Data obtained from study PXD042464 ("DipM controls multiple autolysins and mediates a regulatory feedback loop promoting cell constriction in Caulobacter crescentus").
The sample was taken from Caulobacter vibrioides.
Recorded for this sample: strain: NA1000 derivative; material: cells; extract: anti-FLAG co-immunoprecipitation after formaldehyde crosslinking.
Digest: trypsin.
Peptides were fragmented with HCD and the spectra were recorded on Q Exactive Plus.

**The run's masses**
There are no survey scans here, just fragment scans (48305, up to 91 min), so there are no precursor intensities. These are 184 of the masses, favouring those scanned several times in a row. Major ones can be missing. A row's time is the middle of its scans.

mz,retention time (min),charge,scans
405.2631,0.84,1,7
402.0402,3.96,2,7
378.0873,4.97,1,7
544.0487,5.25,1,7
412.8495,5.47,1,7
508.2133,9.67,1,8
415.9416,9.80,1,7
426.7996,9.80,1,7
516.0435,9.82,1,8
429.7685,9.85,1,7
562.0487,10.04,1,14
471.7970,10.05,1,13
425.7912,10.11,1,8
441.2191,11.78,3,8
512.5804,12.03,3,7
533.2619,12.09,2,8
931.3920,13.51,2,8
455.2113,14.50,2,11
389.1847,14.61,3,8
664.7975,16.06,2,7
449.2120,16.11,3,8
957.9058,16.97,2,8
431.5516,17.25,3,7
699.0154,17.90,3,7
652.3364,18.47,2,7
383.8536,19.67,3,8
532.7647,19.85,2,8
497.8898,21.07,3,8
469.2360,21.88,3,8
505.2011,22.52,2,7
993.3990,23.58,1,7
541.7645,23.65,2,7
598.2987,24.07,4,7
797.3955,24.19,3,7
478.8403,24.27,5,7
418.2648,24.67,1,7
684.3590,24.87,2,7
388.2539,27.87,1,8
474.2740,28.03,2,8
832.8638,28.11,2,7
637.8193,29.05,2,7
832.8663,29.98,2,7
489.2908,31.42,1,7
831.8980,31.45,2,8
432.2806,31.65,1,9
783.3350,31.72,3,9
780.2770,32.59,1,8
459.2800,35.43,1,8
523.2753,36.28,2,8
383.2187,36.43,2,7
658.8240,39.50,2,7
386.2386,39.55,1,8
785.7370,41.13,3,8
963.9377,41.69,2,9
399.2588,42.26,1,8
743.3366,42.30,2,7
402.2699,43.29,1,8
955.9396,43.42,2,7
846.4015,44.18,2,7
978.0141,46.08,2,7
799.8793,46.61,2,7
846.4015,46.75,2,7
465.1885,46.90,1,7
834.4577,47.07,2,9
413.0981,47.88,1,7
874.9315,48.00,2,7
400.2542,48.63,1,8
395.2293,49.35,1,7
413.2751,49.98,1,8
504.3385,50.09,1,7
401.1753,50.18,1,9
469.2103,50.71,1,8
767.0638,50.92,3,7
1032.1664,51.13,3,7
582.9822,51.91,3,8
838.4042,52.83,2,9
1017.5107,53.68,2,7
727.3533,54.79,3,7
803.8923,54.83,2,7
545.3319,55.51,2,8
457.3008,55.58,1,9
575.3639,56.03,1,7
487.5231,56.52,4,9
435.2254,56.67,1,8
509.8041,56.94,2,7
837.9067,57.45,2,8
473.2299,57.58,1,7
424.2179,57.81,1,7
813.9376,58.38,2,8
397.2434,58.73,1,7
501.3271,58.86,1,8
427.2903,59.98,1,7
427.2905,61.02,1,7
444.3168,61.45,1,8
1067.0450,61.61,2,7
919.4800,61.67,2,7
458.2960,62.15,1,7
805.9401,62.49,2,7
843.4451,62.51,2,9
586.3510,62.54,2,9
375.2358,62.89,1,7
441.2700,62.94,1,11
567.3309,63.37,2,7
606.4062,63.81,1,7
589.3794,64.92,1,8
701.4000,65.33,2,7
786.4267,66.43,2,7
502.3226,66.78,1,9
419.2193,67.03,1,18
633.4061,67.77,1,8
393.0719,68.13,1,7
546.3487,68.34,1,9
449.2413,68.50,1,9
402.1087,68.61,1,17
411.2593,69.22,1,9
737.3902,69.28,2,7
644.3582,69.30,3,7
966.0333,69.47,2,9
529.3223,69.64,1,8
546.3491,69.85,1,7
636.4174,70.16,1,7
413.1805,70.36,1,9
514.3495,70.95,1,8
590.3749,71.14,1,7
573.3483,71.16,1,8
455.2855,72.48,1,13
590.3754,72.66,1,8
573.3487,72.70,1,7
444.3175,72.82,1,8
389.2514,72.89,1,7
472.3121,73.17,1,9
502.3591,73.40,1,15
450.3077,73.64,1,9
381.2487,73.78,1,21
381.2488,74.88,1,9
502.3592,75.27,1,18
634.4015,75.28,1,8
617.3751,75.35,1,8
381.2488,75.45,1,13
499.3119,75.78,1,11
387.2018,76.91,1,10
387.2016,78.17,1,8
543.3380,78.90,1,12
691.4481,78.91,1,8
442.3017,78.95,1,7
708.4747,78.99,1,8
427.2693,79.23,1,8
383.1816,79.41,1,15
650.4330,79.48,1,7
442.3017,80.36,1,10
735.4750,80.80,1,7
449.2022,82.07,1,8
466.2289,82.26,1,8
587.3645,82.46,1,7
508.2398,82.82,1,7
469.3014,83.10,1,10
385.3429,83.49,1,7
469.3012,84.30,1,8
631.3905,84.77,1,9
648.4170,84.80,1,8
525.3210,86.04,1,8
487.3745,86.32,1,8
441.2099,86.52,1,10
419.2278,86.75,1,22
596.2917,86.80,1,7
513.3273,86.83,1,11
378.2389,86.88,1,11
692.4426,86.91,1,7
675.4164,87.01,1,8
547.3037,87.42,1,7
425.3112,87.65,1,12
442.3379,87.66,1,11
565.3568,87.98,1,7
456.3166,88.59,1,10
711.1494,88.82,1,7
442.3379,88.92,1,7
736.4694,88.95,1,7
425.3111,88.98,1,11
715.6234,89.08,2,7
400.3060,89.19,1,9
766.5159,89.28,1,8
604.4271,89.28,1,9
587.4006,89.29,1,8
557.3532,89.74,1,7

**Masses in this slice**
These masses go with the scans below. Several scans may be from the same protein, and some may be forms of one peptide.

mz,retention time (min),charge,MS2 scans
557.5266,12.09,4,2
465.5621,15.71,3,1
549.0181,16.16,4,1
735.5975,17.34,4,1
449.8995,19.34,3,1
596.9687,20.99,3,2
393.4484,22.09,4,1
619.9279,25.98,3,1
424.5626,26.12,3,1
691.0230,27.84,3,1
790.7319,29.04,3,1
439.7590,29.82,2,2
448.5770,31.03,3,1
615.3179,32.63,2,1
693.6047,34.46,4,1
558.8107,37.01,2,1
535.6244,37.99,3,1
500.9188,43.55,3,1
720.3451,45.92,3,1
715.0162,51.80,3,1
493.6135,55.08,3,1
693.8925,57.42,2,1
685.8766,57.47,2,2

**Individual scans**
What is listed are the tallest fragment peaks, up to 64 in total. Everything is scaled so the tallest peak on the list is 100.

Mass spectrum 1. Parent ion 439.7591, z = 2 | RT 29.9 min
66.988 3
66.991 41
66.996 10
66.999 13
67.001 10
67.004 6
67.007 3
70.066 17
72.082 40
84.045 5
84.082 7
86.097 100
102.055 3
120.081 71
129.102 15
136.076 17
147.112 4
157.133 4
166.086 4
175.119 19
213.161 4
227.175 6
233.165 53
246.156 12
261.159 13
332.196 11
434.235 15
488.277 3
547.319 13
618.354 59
What it could be: {"FIALASTR": "secure, 99%"}
Identified fragments: {"86.097": "immonium L/I", "120.081": "immonium F", "175.119": "y1+", "233.165": "a2+", "261.159": "b2+", "332.196": "b3+", "434.235": "y4+", "547.319": "y5+", "618.354": "y6+"}

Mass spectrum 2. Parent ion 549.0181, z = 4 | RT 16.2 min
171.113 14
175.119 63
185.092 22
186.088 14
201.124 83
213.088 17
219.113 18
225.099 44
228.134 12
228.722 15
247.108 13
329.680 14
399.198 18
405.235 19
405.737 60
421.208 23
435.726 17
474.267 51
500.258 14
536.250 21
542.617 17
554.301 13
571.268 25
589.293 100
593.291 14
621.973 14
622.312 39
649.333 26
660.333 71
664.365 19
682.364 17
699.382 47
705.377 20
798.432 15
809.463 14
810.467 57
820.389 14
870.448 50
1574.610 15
What it could be: {"ETVSHLQKETENHADLADR": "probable, 90%"}
Identified fragments: {"175.119": "y1+", "213.088": "b2-H2O+", "399.198": "y7++", "474.267": "y4+", "536.250": "b5-H2O+", "571.268": "y10++", "589.293": "y5+", "621.973": "y16+++", "649.333": "b6-H2O+", "660.333": "y6+"}

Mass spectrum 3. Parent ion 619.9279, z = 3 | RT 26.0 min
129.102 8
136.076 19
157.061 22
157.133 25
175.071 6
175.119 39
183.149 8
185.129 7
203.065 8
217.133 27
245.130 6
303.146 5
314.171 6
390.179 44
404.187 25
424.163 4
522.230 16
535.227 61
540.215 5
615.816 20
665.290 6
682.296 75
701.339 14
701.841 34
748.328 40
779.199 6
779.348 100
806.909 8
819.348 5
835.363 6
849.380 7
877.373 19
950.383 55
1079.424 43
What it could be: {"SDYRPSEDEPFMNDR": "secure, 99%"}
Identified fragments: {"136.076": "immonium Y", "175.071": "a2+", "175.119": "y1+", "203.065": "b2+", "390.179": "y6++", "404.187": "y3+", "522.230": "b4+", "535.227": "y4+", "540.215": "b9++", "682.296": "y5+", "779.348": "y6+", "819.348": "y13-H2O++", "835.363": "b7+", "950.383": "b8+", "1079.424": "b9+"}

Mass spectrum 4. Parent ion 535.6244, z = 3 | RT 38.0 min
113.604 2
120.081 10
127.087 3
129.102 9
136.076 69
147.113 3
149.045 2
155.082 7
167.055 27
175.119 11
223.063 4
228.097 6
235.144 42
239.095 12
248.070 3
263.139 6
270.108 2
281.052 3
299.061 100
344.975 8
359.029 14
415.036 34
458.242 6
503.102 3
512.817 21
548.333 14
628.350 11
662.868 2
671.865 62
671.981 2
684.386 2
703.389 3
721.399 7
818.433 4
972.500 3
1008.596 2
What it could be: {"YVSC(cam)APLIGEAIRR": "probable, 90%"}
Identified fragments: {"136.076": "immonium Y", "175.119": "y1+", "235.144": "a2+", "248.070": "int. SC(cam)", "263.139": "b2+", "512.817": "y9++", "548.333": "y10++", "628.350": "y11++", "671.865": "y12++", "721.399": "y13++"}

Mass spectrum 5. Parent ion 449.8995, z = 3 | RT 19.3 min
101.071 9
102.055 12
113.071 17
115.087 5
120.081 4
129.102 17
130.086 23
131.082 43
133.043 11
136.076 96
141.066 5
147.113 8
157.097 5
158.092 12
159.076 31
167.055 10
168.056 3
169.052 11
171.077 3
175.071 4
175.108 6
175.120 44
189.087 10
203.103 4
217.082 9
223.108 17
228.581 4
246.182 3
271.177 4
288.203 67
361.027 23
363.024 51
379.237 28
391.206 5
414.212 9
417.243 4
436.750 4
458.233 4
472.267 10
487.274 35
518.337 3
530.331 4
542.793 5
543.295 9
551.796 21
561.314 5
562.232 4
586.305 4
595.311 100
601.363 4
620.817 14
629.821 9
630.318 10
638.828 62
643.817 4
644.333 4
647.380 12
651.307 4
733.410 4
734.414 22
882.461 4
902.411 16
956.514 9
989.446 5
What it could be: {"ASSETDRALELR": "secure, 99%"}
Identified fragments: {"102.055": "immonium E", "131.082": "a2+", "141.066": "b2-H2O+", "158.092": "y1-NH3+", "159.076": "b2+", "175.071": "int. SS", "175.120": "y1+", "189.087": "int. SE-CO", "217.082": "int. SE", "271.177": "y2-NH3+", "288.203": "y2+", "379.237": "y6++", "417.243": "y3+", "436.750": "y7++", "487.274": "y8++", "530.331": "y4+", "542.793": "y9-H2O++", "551.796": "y9++", "586.305": "y10-H2O++", "595.311": "y10++", "601.363": "y5+", "629.821": "y11-H2O++", "630.318": "y11-NH3++", "638.828": "y11++", "956.514": "y8-NH3+"}

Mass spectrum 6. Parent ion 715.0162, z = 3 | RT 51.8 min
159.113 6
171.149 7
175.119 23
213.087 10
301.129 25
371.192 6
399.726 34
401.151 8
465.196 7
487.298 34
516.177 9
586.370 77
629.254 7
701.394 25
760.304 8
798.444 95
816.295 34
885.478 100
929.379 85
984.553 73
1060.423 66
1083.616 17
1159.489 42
What it could be: {"HYPMGDDLMVVSPDVGGVVR": "secure, 99%"}
Identified fragments: {"175.119": "y1+", "213.087": "int. PD", "301.129": "b2+", "399.726": "y8++", "401.151": "int. PMGD", "465.196": "b8++", "487.298": "y5+", "516.177": "int. PMGDD", "586.370": "y6+", "701.394": "y7+", "798.444": "y8+", "816.295": "b7+", "885.478": "y9+", "929.379": "b8+", "984.553": "y10+", "1060.423": "b9+", "1083.616": "y11+", "1159.489": "b10+"}

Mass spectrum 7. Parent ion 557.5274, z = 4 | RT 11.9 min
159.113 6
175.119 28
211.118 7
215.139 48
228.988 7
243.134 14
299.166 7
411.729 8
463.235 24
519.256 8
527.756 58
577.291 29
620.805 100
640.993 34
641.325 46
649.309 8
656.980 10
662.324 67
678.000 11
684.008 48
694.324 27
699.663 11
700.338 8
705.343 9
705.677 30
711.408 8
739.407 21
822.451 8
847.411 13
What it could be: {"LEARPTATM(ox)SVEAQERHER": "secure, 99%"}
Identified fragments: {"175.119": "y1+", "215.139": "a2+", "243.134": "b2+", "299.166": "y4++", "411.729": "b8-H2O++", "463.235": "y7++", "527.756": "y8++", "577.291": "y9++", "620.805": "y10++", "662.324": "y17+++", "694.324": "y11++", "705.343": "y18+++", "739.407": "b7+", "822.451": "b8-H2O+"}

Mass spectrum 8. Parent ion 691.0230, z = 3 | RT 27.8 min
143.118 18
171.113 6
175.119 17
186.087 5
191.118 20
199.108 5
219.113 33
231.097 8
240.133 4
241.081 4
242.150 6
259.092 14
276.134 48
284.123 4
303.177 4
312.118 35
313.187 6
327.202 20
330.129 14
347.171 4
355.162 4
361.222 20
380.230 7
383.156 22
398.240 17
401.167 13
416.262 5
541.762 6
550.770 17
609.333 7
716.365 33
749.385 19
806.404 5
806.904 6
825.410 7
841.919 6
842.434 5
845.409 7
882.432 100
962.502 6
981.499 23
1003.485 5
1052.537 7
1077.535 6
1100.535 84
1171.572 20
What it could be: {"FAGIANPTKAPGTEGGGELQR": "secure, 99%"}
Identified fragments: {"143.118": "int. GI-CO", "171.113": "int. GI", "175.119": "y1+", "186.087": "int. AN", "191.118": "a2+", "199.108": "int. PT", "219.113": "b2+", "231.097": "int. TE", "242.150": "int. LQ", "276.134": "b3+", "303.177": "y2+", "313.187": "int. AGIA", "327.202": "int. PTK", "398.240": "int. PTKA", "416.262": "y3+", "541.762": "y11-H2O++", "550.770": "y11++", "716.365": "y7+", "749.385": "y15++", "806.404": "y16++", "806.904": "y16++ 13C", "841.919": "y17++", "845.409": "y8+", "962.502": "y20++", "1003.485": "y10+", "1100.535": "y11+", "1171.572": "y12+"}

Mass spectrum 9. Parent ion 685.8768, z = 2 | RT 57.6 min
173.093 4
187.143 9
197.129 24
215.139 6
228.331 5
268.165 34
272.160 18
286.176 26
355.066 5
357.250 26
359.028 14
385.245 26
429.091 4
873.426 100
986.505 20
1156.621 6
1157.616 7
What it could be: {"ITAVIPYFGYAR": "probable, 90%"}
Identified fragments: {"173.093": "int. TA", "187.143": "a2+", "197.129": "b2-H2O+", "215.139": "b2+", "268.165": "b3-H2O+", "272.160": "int. TAV", "286.176": "b3+", "357.250": "a4+", "385.245": "b4+", "873.426": "y7+", "986.505": "y8+", "1156.621": "y10+", "1157.616": "y10+ 13C"}

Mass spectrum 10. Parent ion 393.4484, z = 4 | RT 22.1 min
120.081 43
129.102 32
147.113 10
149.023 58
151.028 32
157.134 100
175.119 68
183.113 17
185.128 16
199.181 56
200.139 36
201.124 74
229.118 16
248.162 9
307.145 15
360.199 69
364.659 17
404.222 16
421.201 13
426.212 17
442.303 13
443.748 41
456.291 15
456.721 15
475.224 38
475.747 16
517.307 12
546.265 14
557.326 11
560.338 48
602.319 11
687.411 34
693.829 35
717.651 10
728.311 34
What it could be: {"ALDGFRHDLADGQR": "probable, 90%"}
Identified fragments: {"120.081": "immonium F", "157.134": "a2+", "175.119": "y1+", "185.128": "b2+", "360.199": "y3+", "456.721": "b8++", "475.224": "y4+", "546.265": "y5+", "693.829": "y12++"}

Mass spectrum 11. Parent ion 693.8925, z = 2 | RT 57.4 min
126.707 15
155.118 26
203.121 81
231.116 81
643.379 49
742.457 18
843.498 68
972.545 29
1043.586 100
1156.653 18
What it could be: {"VMIAETVLQNIR": "secure, 99%"}
Identified fragments: {"203.121": "a2+", "231.116": "b2+", "643.379": "y5+", "742.457": "y6+", "843.498": "y7+", "972.545": "y8+", "1043.586": "y9+", "1156.653": "y10+"}

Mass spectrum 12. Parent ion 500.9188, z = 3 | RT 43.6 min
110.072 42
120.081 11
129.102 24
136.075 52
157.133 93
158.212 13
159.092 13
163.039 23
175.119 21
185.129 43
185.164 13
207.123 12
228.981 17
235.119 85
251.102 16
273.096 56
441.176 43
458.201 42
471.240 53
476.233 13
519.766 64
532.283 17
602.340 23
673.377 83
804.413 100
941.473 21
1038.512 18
What it could be: {"LADYPHMAAWIGR": "secure, 99%"}
Identified fragments: {"110.072": "immonium H", "136.075": "immonium Y", "157.133": "a2+", "159.092": "immonium W", "175.119": "y1+", "185.129": "b2+", "207.123": "int. PH-CO", "235.119": "int. PH", "471.240": "y8++", "519.766": "y9++", "602.340": "y5+", "673.377": "y6+", "804.413": "y7+", "941.473": "y8+", "1038.512": "y9+"}

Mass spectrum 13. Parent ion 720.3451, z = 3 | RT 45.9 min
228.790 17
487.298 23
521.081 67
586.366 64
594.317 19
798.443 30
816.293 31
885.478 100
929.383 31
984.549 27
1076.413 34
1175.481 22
Relative to scan 6, the neutral mass is about 15.99 Da heavier. Recurring here: scan 6's b7+, b8+, y5+, y6+, y8+, y9+ and y10+. Shifted by that mass: scan 6's b9+ to 1076.413, b10+ to 1175.481.
What it could be: {"HYPMGDDLM(ox)VVSPDVGGVVR": "probable, 90%"}
Identified fragments: {"487.298": "y5+", "586.366": "y6+", "798.443": "y8+", "816.293": "b7+", "885.478": "y9+", "929.383": "b8+", "984.549": "y10+", "1076.413": "b9+", "1175.481": "b10+"}

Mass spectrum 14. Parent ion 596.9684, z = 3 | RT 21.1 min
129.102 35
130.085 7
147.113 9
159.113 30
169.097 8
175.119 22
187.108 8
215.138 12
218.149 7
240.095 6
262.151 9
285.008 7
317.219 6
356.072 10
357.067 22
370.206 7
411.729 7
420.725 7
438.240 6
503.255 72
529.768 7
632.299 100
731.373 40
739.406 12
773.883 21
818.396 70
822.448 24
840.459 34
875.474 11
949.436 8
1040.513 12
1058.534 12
What it could be: {"LEARPTATMSVEAQER": "secure, 99%"}
Identified fragments: {"159.113": "int. SV-CO", "169.097": "int. SV-H2O", "175.119": "y1+", "187.108": "int. SV", "215.138": "a2+", "370.206": "b7++", "411.729": "b8-H2O++", "420.725": "b8++", "503.255": "y4+", "529.768": "b10++", "632.299": "y5+", "731.373": "y6+", "739.406": "b7+", "773.883": "y14++", "818.396": "y7+", "822.448": "b8-H2O+", "840.459": "b8+", "949.436": "y8+", "1040.513": "b10-H2O+", "1058.534": "b10+"}

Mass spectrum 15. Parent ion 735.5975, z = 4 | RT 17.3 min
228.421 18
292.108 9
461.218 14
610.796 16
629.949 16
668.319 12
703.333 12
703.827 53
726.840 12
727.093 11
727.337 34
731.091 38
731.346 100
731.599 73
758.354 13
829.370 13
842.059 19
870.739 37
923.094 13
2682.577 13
What it could be: {"ETVSHLQKETENHADLADRASSETDR": "probable, 90%"}
Identified fragments: {"461.218": "y8++", "610.796": "y11++", "629.949": "y17+++", "668.319": "y12++", "703.333": "y25++++", "703.827": "y13++", "731.091": "precursor-H2O++++", "731.346": "precursor-NH3++++", "731.599": "precursor-NH3++++ 13C", "758.354": "y20+++", "829.370": "y15++", "870.739": "y23+++"}

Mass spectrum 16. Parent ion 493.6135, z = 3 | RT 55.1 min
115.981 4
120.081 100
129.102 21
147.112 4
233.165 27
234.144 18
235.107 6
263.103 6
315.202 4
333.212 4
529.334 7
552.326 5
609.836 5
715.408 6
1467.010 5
What it could be: {"FLDFLKADPVVSK": "secure, 99%"}
Identified fragments: {"120.081": "immonium F", "129.102": "y1-H2O+", "147.112": "y1+", "233.165": "a2+", "234.144": "y2+", "235.107": "int. DF-CO", "263.103": "int. DF", "315.202": "y3-H2O+", "333.212": "y3+", "529.334": "y5+", "552.326": "y10++", "609.836": "y11++", "715.408": "y7+"}

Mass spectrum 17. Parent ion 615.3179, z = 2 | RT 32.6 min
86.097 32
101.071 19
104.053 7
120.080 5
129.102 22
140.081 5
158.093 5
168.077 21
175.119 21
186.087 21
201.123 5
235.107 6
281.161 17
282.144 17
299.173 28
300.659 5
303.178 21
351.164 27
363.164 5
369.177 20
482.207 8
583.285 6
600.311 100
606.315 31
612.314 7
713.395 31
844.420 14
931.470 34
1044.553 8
What it could be: {"QGLSMLPAEQR": "secure, 99%"}
Identified fragments: {"86.097": "immonium L/I", "101.071": "a1+", "104.053": "immonium M", "158.093": "a2+", "168.077": "b2-H2O+", "175.119": "y1+", "186.087": "b2+", "201.123": "int. LS", "281.161": "b3-H2O+", "282.144": "b3-NH3+", "299.173": "b3+", "300.659": "y5++", "303.178": "y2+", "369.177": "b4-NH3+", "583.285": "y5-NH3+", "600.311": "y5+", "606.315": "precursor-H2O++", "612.314": "b6-H2O+", "713.395": "y6+", "931.470": "y8+", "1044.553": "y9+"}

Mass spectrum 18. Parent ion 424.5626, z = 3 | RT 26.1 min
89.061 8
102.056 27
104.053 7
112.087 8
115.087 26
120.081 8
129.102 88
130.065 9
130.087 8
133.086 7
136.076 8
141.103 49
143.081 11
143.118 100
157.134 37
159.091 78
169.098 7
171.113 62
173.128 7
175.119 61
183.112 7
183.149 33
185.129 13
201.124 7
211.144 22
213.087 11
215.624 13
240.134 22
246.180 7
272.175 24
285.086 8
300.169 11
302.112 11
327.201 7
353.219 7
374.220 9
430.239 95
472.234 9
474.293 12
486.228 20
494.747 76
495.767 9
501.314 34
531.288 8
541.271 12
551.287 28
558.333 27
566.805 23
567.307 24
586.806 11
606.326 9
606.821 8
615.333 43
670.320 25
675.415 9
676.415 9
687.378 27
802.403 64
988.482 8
What it could be: {"VALWDEKPASR": "secure, 99%"}
Identified fragments: {"102.056": "immonium E", "112.087": "immonium R-NH3", "141.103": "int. PA-CO", "143.118": "a2+", "157.134": "int. AL-CO", "159.091": "immonium W", "169.098": "int. PA", "171.113": "b2+", "175.119": "y1+", "185.129": "int. AL", "215.624": "y4++", "272.175": "int. LW-CO", "300.169": "int. LW", "302.112": "int. WD", "430.239": "y4+", "486.228": "y8-NH3++", "494.747": "y8++", "551.287": "y9++", "558.333": "y5+", "586.806": "y10++", "687.378": "y6+", "802.403": "y7+", "988.482": "y8+"}

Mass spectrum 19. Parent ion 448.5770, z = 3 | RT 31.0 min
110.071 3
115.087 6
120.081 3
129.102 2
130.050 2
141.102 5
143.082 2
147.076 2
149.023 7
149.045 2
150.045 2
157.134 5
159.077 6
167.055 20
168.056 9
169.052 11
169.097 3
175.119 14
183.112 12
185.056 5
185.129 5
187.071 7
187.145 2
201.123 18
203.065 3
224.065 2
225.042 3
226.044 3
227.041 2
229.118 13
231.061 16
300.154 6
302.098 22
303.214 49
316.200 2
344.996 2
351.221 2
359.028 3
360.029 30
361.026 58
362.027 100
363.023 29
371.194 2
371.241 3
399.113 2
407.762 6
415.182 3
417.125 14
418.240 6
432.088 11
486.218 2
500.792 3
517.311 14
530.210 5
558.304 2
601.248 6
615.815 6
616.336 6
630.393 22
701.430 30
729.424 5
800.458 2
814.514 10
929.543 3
What it could be: {"LDDADLAIVDKR": "secure, 99%"}
Identified fragments: {"175.119": "y1+", "201.123": "a2+", "229.118": "b2+", "300.154": "int. ADL", "302.098": "int. DDA", "303.214": "y2+", "351.221": "y6++", "371.194": "int. ADLA", "407.762": "y7++", "415.182": "b4+", "417.125": "int. DDAD", "418.240": "y3+", "500.792": "y9++", "517.311": "y4+", "530.210": "b5+", "558.304": "y10++", "615.815": "y11++", "630.393": "y5+", "701.430": "y6+", "814.514": "y7+", "929.543": "y8+"}

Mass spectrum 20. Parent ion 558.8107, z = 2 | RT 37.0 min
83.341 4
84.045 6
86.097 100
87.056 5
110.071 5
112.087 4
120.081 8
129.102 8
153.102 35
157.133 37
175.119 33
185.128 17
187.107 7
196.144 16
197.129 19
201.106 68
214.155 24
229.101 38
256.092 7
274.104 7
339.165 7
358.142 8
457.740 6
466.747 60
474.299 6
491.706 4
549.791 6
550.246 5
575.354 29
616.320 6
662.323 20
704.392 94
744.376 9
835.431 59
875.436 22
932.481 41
What it could be: {"LAPMETLSVR": "probable, 90%"}
Identified fragments: {"84.045": "immonium E-H2O", "86.097": "immonium L/I", "112.087": "immonium R-NH3", "157.133": "a2+", "175.119": "y1+", "185.128": "b2+", "187.107": "int. SV", "201.106": "int. PM-CO", "229.101": "int. PM", "358.142": "int. PME", "457.740": "y8-H2O++", "466.747": "y8++", "474.299": "y4+", "575.354": "y5+", "704.392": "y6+", "835.431": "y7+", "932.481": "y8+"}

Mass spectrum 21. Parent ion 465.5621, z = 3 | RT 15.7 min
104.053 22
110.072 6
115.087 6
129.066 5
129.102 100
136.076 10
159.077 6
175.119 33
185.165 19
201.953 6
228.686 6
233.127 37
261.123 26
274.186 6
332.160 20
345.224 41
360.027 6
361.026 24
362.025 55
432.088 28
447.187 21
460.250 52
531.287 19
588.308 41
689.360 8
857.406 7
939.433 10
What it could be: {"MKPYADTGADAVR": "secure, 98%"}
Identified fragments: {"104.053": "immonium M", "136.076": "immonium Y", "175.119": "y1+", "274.186": "y2+", "332.160": "int. PYA", "345.224": "y3+", "447.187": "int. PYAD", "460.250": "y4+", "531.287": "y5+", "588.308": "y6+", "689.360": "y7+", "857.406": "y9-H2O+"}

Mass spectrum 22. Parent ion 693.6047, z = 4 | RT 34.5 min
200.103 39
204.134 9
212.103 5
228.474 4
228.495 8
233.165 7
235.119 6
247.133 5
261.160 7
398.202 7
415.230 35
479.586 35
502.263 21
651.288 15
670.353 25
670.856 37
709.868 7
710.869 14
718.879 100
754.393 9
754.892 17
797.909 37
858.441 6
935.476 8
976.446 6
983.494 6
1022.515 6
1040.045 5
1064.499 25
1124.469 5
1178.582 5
What it could be: {"AQASPHTIEELSAPPVDRDAALSPNGK": "probable, 90%"}
Identified fragments: {"200.103": "b2+", "204.134": "y2+", "212.103": "int. PN", "235.119": "int. PH", "398.202": "y4-NH3+", "415.230": "y4+", "479.586": "y14+++", "502.263": "y5+", "670.353": "y13++", "670.856": "y13++ 13C", "709.868": "y14-H2O++", "718.879": "y14++", "754.393": "y15++", "797.909": "y16++", "983.494": "y19++", "1040.045": "y20++", "1064.499": "b10+"}

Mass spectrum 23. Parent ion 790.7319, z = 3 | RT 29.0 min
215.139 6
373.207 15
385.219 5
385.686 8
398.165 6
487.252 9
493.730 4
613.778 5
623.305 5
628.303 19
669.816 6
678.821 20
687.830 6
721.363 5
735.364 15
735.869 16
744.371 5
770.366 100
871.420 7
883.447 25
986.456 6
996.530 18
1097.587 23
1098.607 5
What it could be: {"RIDENKDDSSITIIPADNPEK": "secure, 99%"}
Identified fragments: {"215.139": "int. IT", "373.207": "y3+", "385.219": "b3+", "385.686": "y7++", "398.165": "int. PADN", "487.252": "y4+", "493.730": "b8++", "628.303": "b5+", "678.821": "b12-H2O++", "687.830": "b12++", "735.364": "b13-H2O++", "735.869": "b13-NH3++", "744.371": "b13++", "770.366": "y7+", "871.420": "b7+", "883.447": "y8+", "986.456": "b8+", "996.530": "y9+", "1097.587": "y10+"}

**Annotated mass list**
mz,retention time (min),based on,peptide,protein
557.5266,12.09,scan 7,LEARPTATM(ox)SVEAQERHER,dksA
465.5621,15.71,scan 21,MKPYADTGADAVR,Methyl-accepting chemotaxis protein (A0A0H3CBW6)
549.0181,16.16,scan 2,ETVSHLQKETENHADLADR,dksA
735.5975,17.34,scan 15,ETVSHLQKETENHADLADRASSETDR,dksA
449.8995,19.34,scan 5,ASSETDRALELR,dksA
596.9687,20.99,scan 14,LEARPTATMSVEAQER,dksA
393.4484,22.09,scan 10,ALDGFRHDLADGQR,Methyl-accepting chemotaxis protein (A0A0H3CBW6)
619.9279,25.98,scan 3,SDYRPSEDEPFMNDR,dksA
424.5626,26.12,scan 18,VALWDEKPASR,murD
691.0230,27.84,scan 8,FAGIANPTKAPGTEGGGELQR,Pseudouridine synthase (A0A0H3C6A3)
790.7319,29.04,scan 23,RIDENKDDSSITIIPADNPEK,Acylamino-acid-releasing enzyme (A0A0H3CEH6)
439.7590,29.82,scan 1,FIALASTR,Acylamino-acid-releasing enzyme (A0A0H3CEH6)
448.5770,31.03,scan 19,LDDADLAIVDKR,prs
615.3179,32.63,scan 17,QGLSMLPAEQR,sigT
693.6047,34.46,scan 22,AQASPHTIEELSAPPVDRDAALSPNGK,Acylamino-acid-releasing enzyme (A0A0H3CEH6)
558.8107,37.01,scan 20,LAPMETLSVR,Acylamino-acid-releasing enzyme (A0A0H3CEH6)
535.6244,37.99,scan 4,YVSC(cam)APLIGEAIRR,prs
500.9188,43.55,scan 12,LADYPHMAAWIGR,glutathione transferase (A0A0H3CBN5)
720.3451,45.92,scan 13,HYPMGDDLM(ox)VVSPDVGGVVR,prs
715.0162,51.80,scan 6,HYPMGDDLMVVSPDVGGVVR,prs
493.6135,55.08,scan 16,FLDFLKADPVVSK,Adenylosuccinate lyase (A0A0H3CCG5)
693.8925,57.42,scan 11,VMIAETVLQNIR,cpaB
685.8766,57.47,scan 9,ITAVIPYFGYAR,prs

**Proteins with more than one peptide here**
- Scans 1, 20, 22 and 23: 4 peptides of Acylamino-acid-releasing enzyme (CCNA_03839, A0A0H3CEH6). These scans cover residues 25-80 and 407-416 of its 667 residues.
- Scans 2, 3, 5, 7, 14 and 15: 6 peptides of RNA polymerase-binding transcription factor DksA (dksA, B8H0C0). These scans cover residues 11-25, 47-77 and 116-134 of its 142 residues.
- Scans 4, 6, 9, 13 and 19: 4 peptides of Ribose-phosphate pyrophosphokinase (prs, B8GZV1). These scans cover residues 82-93, 155-174, 182-193 and 287-300 of its 312 residues.
- Scans 10 and 21: 2 peptides of Methyl-accepting chemotaxis protein (CCNA_02364, A0A0H3CBW6). These scans cover residues 251-263 and 383-396 of its 781 residues.